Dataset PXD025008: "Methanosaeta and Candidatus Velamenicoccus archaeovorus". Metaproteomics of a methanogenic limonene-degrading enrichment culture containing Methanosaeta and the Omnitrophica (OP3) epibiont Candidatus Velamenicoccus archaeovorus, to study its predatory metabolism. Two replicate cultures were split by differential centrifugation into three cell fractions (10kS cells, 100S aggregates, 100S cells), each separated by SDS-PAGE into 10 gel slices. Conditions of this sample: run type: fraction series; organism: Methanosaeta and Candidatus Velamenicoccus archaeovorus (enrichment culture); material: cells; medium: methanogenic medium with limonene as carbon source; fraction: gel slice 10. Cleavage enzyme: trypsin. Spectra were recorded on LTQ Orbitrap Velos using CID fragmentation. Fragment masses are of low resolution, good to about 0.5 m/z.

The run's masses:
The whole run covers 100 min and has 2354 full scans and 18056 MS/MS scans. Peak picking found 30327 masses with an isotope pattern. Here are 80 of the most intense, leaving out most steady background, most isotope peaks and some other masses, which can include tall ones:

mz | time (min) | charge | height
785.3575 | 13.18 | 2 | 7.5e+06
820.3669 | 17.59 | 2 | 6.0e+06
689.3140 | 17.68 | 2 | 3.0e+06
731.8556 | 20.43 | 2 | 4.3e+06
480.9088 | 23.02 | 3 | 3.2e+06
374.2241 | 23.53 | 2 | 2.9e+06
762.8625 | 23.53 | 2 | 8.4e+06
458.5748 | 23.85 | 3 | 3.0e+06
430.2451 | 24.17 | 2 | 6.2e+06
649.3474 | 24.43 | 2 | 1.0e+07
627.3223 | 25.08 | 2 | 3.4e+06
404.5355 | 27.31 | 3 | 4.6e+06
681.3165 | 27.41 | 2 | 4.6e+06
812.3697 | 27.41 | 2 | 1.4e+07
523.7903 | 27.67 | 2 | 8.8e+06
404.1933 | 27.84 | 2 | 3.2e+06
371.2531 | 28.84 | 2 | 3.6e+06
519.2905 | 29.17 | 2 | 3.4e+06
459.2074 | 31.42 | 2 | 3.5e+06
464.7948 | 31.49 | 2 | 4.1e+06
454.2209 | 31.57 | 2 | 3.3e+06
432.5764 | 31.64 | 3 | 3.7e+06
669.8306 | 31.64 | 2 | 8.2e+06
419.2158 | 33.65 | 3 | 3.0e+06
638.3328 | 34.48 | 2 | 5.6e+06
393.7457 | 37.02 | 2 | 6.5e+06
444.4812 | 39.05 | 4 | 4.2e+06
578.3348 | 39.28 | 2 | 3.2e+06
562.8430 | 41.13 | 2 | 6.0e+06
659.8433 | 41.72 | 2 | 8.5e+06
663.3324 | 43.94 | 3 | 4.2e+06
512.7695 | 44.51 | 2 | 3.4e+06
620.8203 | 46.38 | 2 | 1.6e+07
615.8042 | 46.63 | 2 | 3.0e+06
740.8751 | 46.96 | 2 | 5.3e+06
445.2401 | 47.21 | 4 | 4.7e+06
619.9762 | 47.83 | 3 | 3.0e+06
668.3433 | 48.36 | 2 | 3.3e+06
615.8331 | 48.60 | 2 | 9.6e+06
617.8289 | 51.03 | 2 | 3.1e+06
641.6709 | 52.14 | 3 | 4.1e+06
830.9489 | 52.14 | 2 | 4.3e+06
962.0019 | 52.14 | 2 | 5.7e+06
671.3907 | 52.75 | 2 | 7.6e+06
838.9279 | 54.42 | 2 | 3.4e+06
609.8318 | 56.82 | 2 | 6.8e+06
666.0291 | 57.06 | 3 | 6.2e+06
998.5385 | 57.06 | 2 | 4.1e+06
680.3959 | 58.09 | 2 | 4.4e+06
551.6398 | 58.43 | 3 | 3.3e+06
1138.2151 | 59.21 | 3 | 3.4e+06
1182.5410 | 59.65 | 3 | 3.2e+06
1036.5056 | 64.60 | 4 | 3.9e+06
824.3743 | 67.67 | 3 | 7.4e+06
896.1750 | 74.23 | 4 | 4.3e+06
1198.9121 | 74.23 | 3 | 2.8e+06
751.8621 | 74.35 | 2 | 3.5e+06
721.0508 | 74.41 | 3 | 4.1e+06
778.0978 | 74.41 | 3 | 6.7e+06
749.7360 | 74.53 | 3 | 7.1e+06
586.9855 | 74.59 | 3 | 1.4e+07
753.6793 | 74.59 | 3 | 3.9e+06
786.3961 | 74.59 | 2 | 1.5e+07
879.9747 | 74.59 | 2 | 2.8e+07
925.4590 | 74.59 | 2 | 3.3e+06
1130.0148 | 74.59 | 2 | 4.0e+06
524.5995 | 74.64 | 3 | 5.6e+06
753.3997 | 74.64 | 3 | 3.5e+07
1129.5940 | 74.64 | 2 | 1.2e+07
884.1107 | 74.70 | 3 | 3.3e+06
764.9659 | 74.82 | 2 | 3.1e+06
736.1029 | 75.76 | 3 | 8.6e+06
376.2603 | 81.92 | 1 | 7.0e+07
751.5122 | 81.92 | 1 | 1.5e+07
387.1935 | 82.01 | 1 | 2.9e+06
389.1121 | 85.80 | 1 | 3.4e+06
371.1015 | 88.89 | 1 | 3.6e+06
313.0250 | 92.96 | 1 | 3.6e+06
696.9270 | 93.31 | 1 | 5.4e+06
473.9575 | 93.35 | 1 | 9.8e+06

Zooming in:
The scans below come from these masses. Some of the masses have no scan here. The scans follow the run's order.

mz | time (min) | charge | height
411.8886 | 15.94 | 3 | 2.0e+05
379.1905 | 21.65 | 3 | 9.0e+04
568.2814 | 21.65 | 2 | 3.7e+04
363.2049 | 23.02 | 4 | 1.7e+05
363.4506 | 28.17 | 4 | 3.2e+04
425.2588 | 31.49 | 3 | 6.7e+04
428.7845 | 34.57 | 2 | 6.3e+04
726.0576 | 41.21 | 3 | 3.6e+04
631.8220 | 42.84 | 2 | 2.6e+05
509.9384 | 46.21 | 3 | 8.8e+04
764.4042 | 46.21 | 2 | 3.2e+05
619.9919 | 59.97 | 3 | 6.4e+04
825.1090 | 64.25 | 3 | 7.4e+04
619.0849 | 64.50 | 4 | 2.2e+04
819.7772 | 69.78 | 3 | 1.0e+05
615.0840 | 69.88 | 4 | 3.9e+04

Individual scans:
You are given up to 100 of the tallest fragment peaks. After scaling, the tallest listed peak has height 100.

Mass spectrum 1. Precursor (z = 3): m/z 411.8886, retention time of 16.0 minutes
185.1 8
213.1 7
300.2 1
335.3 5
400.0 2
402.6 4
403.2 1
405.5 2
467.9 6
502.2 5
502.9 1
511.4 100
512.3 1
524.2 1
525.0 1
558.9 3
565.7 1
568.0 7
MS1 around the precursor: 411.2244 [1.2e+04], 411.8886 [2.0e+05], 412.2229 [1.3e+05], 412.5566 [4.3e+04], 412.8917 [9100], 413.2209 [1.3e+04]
Peak annotations: a2 at 185.1, b2 at 213.1, y9++ at 467.9, y10-H2O++ at 502.2, y10++ at 511.4, y11-H2O++ at 558.9, y11++ at 568.0
Best hit: VISPSKDGATMK
Est. probability: 80%
Other possibilities: none found

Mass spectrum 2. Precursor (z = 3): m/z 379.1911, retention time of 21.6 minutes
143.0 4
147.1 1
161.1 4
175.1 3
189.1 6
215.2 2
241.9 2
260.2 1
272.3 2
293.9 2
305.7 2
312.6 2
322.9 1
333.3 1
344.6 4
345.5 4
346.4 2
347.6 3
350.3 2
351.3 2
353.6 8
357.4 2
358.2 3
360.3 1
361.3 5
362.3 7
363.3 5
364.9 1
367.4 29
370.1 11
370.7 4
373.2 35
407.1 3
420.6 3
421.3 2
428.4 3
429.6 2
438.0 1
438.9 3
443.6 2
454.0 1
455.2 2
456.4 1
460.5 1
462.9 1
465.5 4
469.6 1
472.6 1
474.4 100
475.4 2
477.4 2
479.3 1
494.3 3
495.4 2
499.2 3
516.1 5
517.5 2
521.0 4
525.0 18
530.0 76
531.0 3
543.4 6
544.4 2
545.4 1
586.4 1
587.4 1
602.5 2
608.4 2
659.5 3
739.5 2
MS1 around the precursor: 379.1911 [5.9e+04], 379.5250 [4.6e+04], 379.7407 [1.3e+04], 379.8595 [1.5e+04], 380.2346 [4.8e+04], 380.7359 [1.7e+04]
Peak annotations: a2 at 161.1, b2 at 189.1, y6++ at 370.1, p-H2O+++ at 373.2, y3 at 407.1, y8++ at 474.4, y4 at 494.3, y9++ at 525.0, y5 at 608.4
Best hit: STAHMNSFIK
Est. probability: 99%
Other possibilities: none found

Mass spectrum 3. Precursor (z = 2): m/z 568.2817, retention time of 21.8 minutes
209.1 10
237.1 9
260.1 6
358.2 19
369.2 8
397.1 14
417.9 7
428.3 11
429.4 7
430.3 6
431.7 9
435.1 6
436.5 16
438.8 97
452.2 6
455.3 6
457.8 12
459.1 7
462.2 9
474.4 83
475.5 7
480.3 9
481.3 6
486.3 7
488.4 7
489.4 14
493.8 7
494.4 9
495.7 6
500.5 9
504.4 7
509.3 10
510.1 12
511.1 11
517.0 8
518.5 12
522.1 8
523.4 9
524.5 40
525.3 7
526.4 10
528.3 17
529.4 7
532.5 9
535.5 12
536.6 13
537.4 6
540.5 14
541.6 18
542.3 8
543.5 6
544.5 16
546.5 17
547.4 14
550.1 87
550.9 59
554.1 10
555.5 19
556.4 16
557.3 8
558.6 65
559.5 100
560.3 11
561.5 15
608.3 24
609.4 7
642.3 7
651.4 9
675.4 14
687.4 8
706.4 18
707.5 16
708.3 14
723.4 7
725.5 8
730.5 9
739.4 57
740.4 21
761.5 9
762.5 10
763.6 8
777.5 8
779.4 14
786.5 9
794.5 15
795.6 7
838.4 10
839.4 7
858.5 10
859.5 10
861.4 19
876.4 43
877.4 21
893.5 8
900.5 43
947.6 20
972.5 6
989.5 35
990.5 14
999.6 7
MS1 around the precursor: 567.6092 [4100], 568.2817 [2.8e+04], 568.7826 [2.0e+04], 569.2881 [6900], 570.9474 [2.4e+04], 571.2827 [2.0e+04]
The same neutral mass as scan 2, at another charge and at about the same time. Shared peaks include that scan's y4, y5 and y8++.
Peak annotations: b3 at 260.1, a4 at 369.2, b4 at 397.1, y7++ or b8++ at 438.8, y8++ at 474.4, y4 at 494.4, b5 at 528.3, b5 isotope at 529.4, p-H2O++ at 559.5, y5 at 608.3, y5 isotope at 609.4, b6 at 642.3, y6 at 739.4, y6 isotope at 740.4, y7 at 876.4, y7 isotope at 877.4, y8 at 947.6, b9-NH3 at 972.5, b9 at 989.5, b9 isotope at 990.5
Best hit: STAHMNSFIK
Est. probability: 99%
Other possibilities: none found

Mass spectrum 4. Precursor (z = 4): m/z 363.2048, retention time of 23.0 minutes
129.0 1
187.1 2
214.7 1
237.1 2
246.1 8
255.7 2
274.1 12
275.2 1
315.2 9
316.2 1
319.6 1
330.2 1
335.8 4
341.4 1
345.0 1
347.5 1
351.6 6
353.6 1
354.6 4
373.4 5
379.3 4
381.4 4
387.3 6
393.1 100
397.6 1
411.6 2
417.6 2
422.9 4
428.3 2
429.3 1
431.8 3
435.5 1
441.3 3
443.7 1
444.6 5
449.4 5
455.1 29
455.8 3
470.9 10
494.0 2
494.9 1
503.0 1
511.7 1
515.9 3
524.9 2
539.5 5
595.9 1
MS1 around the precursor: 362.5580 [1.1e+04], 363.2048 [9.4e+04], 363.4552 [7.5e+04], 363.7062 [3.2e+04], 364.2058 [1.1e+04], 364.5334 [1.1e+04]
Peak annotations: a2 at 246.1, b4++ at 255.7, b2 at 274.1, y3 at 315.2, y7++ or y11+++ at 393.1, y4 at 428.3, y12+++ at 455.1, y9++ at 470.9
Best hit: SWVHGVNNKLPAK
Est. probability: 99%
Other possibilities: none found

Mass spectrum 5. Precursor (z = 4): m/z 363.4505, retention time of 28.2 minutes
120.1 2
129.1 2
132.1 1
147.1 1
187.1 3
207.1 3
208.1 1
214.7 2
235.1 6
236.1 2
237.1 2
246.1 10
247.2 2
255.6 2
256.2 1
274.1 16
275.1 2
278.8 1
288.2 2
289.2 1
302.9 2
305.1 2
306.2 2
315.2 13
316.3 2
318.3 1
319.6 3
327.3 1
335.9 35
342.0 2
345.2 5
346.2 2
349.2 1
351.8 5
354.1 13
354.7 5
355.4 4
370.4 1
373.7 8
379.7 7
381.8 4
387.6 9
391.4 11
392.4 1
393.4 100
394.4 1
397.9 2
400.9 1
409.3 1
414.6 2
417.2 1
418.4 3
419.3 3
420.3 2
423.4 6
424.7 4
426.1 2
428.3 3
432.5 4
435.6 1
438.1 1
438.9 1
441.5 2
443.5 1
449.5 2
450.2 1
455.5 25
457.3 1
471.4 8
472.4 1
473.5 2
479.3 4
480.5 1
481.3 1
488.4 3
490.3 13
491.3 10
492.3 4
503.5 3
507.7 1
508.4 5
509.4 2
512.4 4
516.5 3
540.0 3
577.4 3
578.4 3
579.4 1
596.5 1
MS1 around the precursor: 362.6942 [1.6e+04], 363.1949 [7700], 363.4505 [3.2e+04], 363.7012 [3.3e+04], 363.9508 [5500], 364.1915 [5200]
Compared with scan 4, this peptide measures about 0.98 Da heavier. The peaks in common include that scan's b2, y3, y4 and y12+++.
Peak annotations: a2 at 246.1, b2 at 274.1, y3 at 315.2, y6++ at 335.9, a3 at 345.2, b7++ at 391.4, y7++ at 393.4, y4 at 428.3, y12+++ at 455.5
Best hit: SWVHGVN(deam)NKLPAK
Est. probability: 80%
Other possibilities: SWVHGVNN(deam)KLPAK (prob. 15%)

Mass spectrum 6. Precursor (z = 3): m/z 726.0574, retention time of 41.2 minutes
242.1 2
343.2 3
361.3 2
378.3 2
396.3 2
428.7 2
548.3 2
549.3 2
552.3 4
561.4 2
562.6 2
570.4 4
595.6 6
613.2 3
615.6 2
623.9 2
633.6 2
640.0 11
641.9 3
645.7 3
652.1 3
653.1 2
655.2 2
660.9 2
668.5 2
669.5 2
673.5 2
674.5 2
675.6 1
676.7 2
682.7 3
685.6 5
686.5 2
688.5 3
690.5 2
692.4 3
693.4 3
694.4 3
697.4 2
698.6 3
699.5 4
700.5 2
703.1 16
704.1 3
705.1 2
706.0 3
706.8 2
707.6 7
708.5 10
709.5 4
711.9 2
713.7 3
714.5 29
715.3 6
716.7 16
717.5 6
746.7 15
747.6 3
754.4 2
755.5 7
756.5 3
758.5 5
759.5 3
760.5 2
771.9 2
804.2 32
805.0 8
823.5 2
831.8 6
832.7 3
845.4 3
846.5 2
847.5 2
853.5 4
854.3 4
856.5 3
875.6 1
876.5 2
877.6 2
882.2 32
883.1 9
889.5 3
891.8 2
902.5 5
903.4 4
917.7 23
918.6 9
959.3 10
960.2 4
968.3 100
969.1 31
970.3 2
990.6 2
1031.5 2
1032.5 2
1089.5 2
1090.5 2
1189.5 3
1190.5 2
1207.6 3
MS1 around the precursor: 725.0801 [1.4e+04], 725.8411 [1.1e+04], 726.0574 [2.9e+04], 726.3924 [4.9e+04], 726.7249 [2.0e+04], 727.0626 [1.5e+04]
Peak annotations: b2 at 242.1, b3 at 343.2, b4-H2O at 396.3, b6 at 570.4, y18-H2O+++ at 640.0, y12++ at 703.1, y13++ at 746.7, y14++ at 804.2, y15++ at 853.5, y7 at 856.5, y16++ at 882.2, y17++ at 917.7, y18-H2O++ at 959.3, y18++ at 968.3, b12 at 1207.6
Best hit: IQTAGVDSPPLQITPEEPKR
Est. probability: 99%
Other possibilities: none found

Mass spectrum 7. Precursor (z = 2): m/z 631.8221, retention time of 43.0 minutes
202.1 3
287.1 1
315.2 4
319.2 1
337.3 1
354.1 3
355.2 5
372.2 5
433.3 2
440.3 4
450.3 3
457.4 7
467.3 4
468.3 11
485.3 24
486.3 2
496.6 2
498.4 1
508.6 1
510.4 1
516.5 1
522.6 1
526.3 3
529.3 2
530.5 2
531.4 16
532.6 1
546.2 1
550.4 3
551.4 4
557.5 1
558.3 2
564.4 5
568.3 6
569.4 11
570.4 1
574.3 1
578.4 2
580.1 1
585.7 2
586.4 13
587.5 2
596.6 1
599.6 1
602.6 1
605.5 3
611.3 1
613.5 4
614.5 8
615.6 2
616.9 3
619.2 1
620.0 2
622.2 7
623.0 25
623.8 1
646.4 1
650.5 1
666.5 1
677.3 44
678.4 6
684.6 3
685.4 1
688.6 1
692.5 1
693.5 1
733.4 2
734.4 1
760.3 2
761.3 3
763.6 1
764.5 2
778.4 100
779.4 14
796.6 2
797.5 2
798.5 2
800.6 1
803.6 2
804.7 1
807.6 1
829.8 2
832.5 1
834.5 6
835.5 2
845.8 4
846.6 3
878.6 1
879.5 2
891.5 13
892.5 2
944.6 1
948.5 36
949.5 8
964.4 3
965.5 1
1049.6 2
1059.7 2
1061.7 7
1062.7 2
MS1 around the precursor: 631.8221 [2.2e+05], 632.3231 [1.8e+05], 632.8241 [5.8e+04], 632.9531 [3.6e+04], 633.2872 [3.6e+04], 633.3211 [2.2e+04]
Peak annotations: b2 at 202.1, b3 at 315.2, b4-H2O at 354.1, b4-NH3 at 355.2, b4 at 372.2, a5 at 457.4, b5-H2O at 467.3, b5-NH3 at 468.3, b5 at 485.3, b5 isotope at 486.3, y10++ at 531.4, b6-H2O at 568.3, b6-NH3 at 569.4, b6-NH3 isotope at 570.4, b6 at 586.4, b6 isotope at 587.5, p-H2O++ at 623.0, y6 at 677.3, y6 isotope at 678.4, y7-H2O at 760.3, y7-NH3 at 761.3, y7 at 778.4, y7 isotope at 779.4, y8 at 891.5, y8 isotope at 892.5, y9 at 948.5, y9 isotope at 949.5, y10 at 1061.7, y10 isotope at 1062.7
Best hit: SNLGITPFNDGK
Est. probability: 99%
Other possibilities: none found

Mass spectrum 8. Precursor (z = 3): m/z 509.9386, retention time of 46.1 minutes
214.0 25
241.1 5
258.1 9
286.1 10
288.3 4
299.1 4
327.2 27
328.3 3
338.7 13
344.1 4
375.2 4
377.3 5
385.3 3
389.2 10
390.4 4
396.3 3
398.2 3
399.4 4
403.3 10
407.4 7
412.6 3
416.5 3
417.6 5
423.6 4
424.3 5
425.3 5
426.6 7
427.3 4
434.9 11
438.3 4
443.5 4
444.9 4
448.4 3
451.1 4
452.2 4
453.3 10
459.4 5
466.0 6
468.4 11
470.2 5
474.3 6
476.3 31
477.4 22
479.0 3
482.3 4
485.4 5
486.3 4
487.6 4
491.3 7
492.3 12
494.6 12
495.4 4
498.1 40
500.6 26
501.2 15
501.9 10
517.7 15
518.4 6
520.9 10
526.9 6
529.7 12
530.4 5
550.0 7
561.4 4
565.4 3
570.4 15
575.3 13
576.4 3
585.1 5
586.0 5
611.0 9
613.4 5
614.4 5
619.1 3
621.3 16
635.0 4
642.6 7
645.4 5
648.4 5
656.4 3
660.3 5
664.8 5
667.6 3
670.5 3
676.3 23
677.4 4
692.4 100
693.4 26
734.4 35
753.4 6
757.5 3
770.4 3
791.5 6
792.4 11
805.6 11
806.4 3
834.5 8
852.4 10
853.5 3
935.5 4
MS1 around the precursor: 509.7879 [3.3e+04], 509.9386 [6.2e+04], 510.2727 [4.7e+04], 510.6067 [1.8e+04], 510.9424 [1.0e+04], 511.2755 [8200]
Peak annotations: y6++ at 338.7, y3 at 389.2, y3 isotope at 390.4, b4-NH3 at 453.3, b9-H2O++ at 468.4, b4 at 470.2, y4 at 476.3, y10-H2O++ at 520.9, y10++ at 529.7, b11++ at 570.4, y5 at 575.3, y5 isotope at 576.4, b12-H2O++ at 611.0, y6 at 676.3, b7 at 753.4, b8 at 852.4, b8 isotope at 853.5
Best hit: QVEIPEGVTVSVDR
Est. probability: 99%
Other possibilities: none found

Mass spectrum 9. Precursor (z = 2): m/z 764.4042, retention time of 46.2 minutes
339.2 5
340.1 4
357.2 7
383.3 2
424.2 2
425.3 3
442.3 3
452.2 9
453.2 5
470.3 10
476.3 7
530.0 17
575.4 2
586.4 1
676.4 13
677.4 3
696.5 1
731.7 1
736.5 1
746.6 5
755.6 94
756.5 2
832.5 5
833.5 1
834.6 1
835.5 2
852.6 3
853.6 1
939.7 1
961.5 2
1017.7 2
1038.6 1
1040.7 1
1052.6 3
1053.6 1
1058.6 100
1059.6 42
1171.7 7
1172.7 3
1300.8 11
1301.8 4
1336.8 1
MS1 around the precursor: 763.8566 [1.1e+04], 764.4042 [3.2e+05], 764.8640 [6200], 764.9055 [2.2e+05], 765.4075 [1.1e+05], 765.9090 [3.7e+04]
The same neutral mass as scan 8, in a different charge state and at about the same time. Shared peaks include scan 8's b4, b8, y4, y5, y6 and y10++.
Peak annotations: b3-H2O at 339.2, b3 at 357.2, a4 at 442.3, b4-H2O at 452.2, b4 at 470.3, y4 at 476.3, y10++ at 530.0, y5 at 575.4, y6 at 676.4, y6 isotope at 677.4, p-H2O++ at 755.6, y8 at 832.5, y8 isotope at 833.5, b8-NH3 at 835.5, b8 at 852.6, b8 isotope at 853.6, y9 at 961.5, b10 at 1052.6, b10 isotope at 1053.6, y10 at 1058.6, y10 isotope at 1059.6, y11 at 1171.7, y11 isotope at 1172.7, y12 at 1300.8, y12 isotope at 1301.8
Best hit: QVEIPEGVTVSVDR
Est. probability: 99%
Other possibilities: none found

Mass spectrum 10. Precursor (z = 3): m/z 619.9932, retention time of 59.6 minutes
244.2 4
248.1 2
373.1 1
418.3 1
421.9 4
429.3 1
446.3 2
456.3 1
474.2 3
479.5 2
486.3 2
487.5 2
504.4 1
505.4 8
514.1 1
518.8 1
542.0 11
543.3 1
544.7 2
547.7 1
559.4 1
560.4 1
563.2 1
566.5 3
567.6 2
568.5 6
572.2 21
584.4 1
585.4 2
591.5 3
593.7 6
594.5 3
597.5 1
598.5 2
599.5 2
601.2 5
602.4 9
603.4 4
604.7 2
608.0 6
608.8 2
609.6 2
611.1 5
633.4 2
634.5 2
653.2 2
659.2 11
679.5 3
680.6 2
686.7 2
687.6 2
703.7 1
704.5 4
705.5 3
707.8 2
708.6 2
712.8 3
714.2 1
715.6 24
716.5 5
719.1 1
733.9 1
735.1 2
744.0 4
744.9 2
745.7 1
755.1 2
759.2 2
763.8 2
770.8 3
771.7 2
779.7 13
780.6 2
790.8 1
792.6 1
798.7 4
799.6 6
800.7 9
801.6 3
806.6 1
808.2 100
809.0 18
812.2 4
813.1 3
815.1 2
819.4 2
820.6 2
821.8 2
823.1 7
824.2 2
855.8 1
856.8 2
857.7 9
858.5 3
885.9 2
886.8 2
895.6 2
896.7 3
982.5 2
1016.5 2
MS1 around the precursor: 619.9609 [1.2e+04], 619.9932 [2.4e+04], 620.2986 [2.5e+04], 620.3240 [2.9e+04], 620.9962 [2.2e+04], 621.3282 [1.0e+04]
Peak annotations: y4 at 486.3, b6 at 542.0, y15+++ at 572.2, y5 at 601.2, y11++ at 659.2, y12++ at 715.6, y13++ at 779.7, y14++ or b15++ at 808.2, y15++ at 857.7
Best hit: SGVGQIEVMDLKDLEPK
Est. probability: 99%
Other possibilities: none found

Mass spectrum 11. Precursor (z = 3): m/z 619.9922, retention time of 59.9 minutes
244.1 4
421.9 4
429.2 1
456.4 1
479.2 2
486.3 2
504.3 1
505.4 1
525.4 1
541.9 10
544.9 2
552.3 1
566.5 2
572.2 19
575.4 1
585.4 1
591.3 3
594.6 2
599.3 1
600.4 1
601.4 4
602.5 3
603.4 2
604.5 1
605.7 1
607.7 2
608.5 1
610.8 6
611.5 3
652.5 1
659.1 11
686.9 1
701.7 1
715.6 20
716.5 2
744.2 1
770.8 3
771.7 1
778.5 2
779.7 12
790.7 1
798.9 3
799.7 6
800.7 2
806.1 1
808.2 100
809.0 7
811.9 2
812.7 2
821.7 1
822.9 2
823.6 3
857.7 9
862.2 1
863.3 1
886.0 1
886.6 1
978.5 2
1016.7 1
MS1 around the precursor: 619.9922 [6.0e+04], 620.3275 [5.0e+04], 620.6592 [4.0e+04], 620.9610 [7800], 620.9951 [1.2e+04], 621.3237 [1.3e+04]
Same precursor as scan 10 and at about the same time. The peaks in common include scan 10's y4, y5, y11++, y12++, y13++, y15++ and y15+++.
Peak annotations: y7++ at 421.9, y4 at 486.3, y15+++ at 572.2, y16+++ at 591.3, y10++ at 594.6, y5 at 601.4, y11++ at 659.1, y12++ at 715.6, y13++ at 779.7, y14++ or b15++ at 808.2, y15++ at 857.7
Best hit: SGVGQIEVMDLKDLEPK
Est. probability: 99%
Other possibilities: none found

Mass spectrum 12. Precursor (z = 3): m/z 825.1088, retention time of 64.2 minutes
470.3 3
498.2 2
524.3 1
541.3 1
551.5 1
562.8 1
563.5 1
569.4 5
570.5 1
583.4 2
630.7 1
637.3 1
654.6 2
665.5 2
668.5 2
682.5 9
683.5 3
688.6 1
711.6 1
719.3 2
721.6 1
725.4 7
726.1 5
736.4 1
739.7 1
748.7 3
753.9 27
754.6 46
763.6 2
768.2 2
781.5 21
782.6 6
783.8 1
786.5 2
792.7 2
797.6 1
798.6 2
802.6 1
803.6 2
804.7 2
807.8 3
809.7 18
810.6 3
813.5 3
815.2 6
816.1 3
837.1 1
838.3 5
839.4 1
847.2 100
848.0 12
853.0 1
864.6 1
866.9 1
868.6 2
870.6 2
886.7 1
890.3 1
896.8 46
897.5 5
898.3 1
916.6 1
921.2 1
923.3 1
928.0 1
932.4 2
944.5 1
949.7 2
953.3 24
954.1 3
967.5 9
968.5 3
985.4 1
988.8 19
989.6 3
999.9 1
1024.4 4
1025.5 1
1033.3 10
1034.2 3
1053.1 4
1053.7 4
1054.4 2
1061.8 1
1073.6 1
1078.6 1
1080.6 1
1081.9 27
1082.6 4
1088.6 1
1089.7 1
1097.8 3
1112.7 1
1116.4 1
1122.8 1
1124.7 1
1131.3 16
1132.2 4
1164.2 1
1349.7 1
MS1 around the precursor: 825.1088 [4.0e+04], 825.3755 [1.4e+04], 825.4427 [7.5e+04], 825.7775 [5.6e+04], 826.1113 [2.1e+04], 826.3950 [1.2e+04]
Peak annotations: a5 at 470.3, b6 at 569.4, b6 isotope at 570.5, b7 at 682.5, b7 isotope at 683.5, y13++ at 725.4, y14++ at 753.9, b8-H2O at 763.6, b8 at 781.5, b8 isotope at 782.6, y7 at 803.6, y15-H2O++ at 809.7, y16++ at 847.2, y17++ at 896.8, y18++ at 953.3, b10 at 967.5, b10 isotope at 968.5, y19++ at 988.8, y20++ at 1053.1, y9 at 1053.7, y21++ at 1081.9, y22++ at 1131.3
Best hit: VLVGEALVGEGPEVAHIDLVM(ox)GPR
Est. probability: 99%
Other possibilities: none found

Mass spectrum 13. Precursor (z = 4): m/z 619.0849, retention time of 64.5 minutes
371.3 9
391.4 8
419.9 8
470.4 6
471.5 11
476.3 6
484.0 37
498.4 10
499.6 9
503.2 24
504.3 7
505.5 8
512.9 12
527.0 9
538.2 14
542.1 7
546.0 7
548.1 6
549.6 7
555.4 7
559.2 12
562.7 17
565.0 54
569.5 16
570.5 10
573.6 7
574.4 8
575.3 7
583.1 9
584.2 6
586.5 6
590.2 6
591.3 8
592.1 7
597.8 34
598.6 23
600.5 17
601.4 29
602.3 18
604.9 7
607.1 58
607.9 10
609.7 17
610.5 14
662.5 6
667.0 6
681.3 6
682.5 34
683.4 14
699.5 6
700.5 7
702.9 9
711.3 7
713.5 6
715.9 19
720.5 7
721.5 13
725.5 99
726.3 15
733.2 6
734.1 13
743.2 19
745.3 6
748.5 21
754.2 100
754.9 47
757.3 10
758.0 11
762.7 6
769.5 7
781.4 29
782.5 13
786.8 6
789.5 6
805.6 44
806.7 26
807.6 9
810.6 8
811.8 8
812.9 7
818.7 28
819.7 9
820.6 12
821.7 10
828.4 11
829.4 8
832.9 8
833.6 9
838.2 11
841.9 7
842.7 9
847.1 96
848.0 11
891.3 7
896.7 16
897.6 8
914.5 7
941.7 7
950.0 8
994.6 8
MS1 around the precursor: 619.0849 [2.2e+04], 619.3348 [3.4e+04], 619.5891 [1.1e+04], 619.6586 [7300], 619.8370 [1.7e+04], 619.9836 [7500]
The same neutral mass as scan 12, at another charge and at about the same time. The peaks in common include scan 12's b6, b7, b8, y13++, y14++, y16++ and y17++.
Peak annotations: y4 at 476.3, y13+++ at 484.0, b5 at 498.4, y16+++ at 565.0, b6 at 569.5, b7 at 682.5, b7 isotope at 683.4, y13++ at 725.5, y14++ at 754.2, y22+++ at 754.9, b8 at 781.4, b8 isotope at 782.5, y15++ at 818.7, y16++ at 847.1, y17++ at 896.7
Best hit: VLVGEALVGEGPEVAHIDLVM(ox)GPR
Est. probability: 99%
Other possibilities: none found

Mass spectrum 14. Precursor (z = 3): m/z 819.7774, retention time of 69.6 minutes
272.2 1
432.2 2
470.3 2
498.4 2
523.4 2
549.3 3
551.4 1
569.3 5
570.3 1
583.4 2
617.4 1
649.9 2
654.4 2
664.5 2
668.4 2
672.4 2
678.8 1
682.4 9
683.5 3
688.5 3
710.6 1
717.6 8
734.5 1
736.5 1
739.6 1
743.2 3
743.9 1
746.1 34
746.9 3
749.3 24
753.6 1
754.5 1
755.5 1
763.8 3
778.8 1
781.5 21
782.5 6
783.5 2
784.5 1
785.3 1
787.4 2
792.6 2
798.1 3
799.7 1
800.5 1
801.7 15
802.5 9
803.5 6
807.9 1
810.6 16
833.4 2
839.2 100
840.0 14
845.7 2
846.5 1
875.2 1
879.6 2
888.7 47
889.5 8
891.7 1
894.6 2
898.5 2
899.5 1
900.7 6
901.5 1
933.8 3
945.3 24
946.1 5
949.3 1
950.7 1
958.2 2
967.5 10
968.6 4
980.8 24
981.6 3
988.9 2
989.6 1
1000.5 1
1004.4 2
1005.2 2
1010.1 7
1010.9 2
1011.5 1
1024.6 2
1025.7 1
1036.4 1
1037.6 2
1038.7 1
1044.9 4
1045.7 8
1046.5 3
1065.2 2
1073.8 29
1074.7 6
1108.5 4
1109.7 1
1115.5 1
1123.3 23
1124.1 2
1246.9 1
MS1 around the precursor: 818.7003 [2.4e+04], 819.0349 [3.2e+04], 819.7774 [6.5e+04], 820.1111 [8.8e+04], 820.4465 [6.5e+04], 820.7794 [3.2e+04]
Compared with scan 12, this peptide measures about 15.99 Da lighter. Shared peaks include scan 12's b6, b7, b8 and b10. Shifted by that mass, divided by the ion's charge: that scan's y7 to 787.4, y13++ to 717.6, y14++ to 746.1, y16++ to 839.2, y17++ to 888.7.
Peak annotations: a5 at 470.3, b6 at 569.3, b6 isotope at 570.3, b7 at 682.4, b7 isotope at 683.5, y13++ at 717.6, y14++ at 746.1, y22+++ at 749.3, b8 at 781.5, b8 isotope at 782.5, y7 at 787.4, y15-H2O++ at 801.7, y15++ at 810.6, y16++ at 839.2, y17++ at 888.7, y18++ at 945.3, b10 at 967.5, b10 isotope at 968.6, y19++ at 980.8, b11 at 1024.6, b11 isotope at 1025.7, y20++ at 1044.9, y21++ at 1073.8, y10 at 1108.5, y10 isotope at 1109.7, y22++ at 1123.3
Best hit: VLVGEALVGEGPEVAHIDLVMGPR
Est. probability: 99%
Other possibilities: none found

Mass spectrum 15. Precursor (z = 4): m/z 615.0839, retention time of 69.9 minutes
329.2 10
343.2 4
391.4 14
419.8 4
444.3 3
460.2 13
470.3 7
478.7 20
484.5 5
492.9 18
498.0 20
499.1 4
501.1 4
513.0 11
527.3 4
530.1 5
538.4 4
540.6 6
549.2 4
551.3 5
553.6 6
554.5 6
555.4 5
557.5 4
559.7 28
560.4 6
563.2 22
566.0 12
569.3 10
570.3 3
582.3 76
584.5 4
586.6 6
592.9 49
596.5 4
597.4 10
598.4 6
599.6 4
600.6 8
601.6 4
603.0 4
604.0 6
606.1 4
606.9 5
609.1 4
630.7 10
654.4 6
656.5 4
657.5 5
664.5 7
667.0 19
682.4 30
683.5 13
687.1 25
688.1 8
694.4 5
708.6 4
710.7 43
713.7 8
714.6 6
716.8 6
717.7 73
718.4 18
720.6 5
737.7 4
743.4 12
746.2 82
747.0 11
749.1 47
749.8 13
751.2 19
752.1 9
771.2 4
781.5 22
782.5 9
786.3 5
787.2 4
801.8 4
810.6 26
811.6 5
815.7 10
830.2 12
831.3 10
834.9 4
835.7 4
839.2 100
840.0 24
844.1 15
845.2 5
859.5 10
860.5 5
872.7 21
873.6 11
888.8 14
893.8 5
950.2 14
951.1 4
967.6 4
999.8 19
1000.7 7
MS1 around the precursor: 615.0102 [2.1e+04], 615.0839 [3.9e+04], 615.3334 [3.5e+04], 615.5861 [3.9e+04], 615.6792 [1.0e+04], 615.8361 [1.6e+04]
Same neutral mass as scan 14, at another charge and at about the same time. Shared peaks include scan 14's b8, b10, y13++, y14++, y15++, y16++, y17++ and y22+++.
Peak annotations: y3 at 329.2, y4 at 460.2, b6 at 569.3, b6 isotope at 570.3, y17+++ at 592.9, b7 at 682.4, b7 isotope at 683.5, b15++ at 710.7, y13++ at 717.7, y14++ at 746.2, y22+++ at 749.1, b8 at 781.5, b8 isotope at 782.5, y15++ at 810.6, y16++ at 839.2, y17++ at 888.8, b19++ at 950.2, b10 at 967.6, b20++ at 999.8
Best hit: VLVGEALVGEGPEVAHIDLVMGPR
Est. probability: 99%
Other possibilities: none found

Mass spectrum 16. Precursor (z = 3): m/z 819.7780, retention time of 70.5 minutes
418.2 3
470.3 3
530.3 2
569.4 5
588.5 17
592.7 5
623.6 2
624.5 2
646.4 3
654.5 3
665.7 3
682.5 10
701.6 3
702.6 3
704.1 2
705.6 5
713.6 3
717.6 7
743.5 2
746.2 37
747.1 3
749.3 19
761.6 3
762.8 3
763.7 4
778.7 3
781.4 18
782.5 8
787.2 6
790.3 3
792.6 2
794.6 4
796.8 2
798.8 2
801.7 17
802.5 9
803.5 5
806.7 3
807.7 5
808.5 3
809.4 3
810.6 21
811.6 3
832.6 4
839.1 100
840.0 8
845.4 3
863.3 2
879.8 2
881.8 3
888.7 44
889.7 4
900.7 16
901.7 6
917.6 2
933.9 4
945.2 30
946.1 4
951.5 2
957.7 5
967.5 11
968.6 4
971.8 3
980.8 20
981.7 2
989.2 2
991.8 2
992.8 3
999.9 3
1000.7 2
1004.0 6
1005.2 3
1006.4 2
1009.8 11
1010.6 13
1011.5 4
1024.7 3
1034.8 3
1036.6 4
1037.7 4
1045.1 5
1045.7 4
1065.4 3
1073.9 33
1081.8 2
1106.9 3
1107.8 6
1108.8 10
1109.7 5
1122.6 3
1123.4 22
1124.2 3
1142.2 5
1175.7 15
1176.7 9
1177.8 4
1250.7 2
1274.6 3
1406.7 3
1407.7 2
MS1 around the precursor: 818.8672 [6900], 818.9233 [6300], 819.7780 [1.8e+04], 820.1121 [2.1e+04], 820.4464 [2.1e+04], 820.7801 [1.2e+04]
Same precursor as scan 14. Shared peaks include that scan's y14++, y16++, y17++, y18++, y19++, y21++, y22++ and y22+++.
Peak annotations: b6 at 569.4, b7 at 682.5, y14++ at 746.2, y22+++ at 749.3, y15-H2O++ at 801.7, y15++ or a9 at 810.6, y16++ at 839.1, y17++ at 888.7, y8 at 900.7, y8 isotope at 901.7, y18++ at 945.2, b10 at 967.5, b10 isotope at 968.6, y19++ at 980.8, b11 at 1024.7, y21++ at 1073.9, y10 at 1108.8, y10 isotope at 1109.7, y22++ at 1123.4, b13 at 1250.7
Best hit: VLVGEALVGEGPEVAHIDLVMGPR
Est. probability: 99%
Other possibilities: none found

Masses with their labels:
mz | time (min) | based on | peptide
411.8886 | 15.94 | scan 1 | VISPSKDGATMK (uncertain)
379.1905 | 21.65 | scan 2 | STAHMNSFIK
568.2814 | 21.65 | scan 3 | STAHMNSFIK
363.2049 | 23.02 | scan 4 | SWVHGVNNKLPAK
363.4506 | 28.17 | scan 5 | SWVHGVN(deam)NKLPAK (site uncertain)
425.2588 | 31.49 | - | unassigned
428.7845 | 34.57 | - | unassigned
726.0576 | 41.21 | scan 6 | IQTAGVDSPPLQITPEEPKR
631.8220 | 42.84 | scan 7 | SNLGITPFNDGK
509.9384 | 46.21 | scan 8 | QVEIPEGVTVSVDR
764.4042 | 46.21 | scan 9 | QVEIPEGVTVSVDR
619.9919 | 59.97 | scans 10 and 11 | SGVGQIEVMDLKDLEPK
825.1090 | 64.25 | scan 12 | VLVGEALVGEGPEVAHIDLVM(ox)GPR
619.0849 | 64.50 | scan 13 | VLVGEALVGEGPEVAHIDLVM(ox)GPR
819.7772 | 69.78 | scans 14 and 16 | VLVGEALVGEGPEVAHIDLVMGPR
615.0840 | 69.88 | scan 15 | VLVGEALVGEGPEVAHIDLVMGPR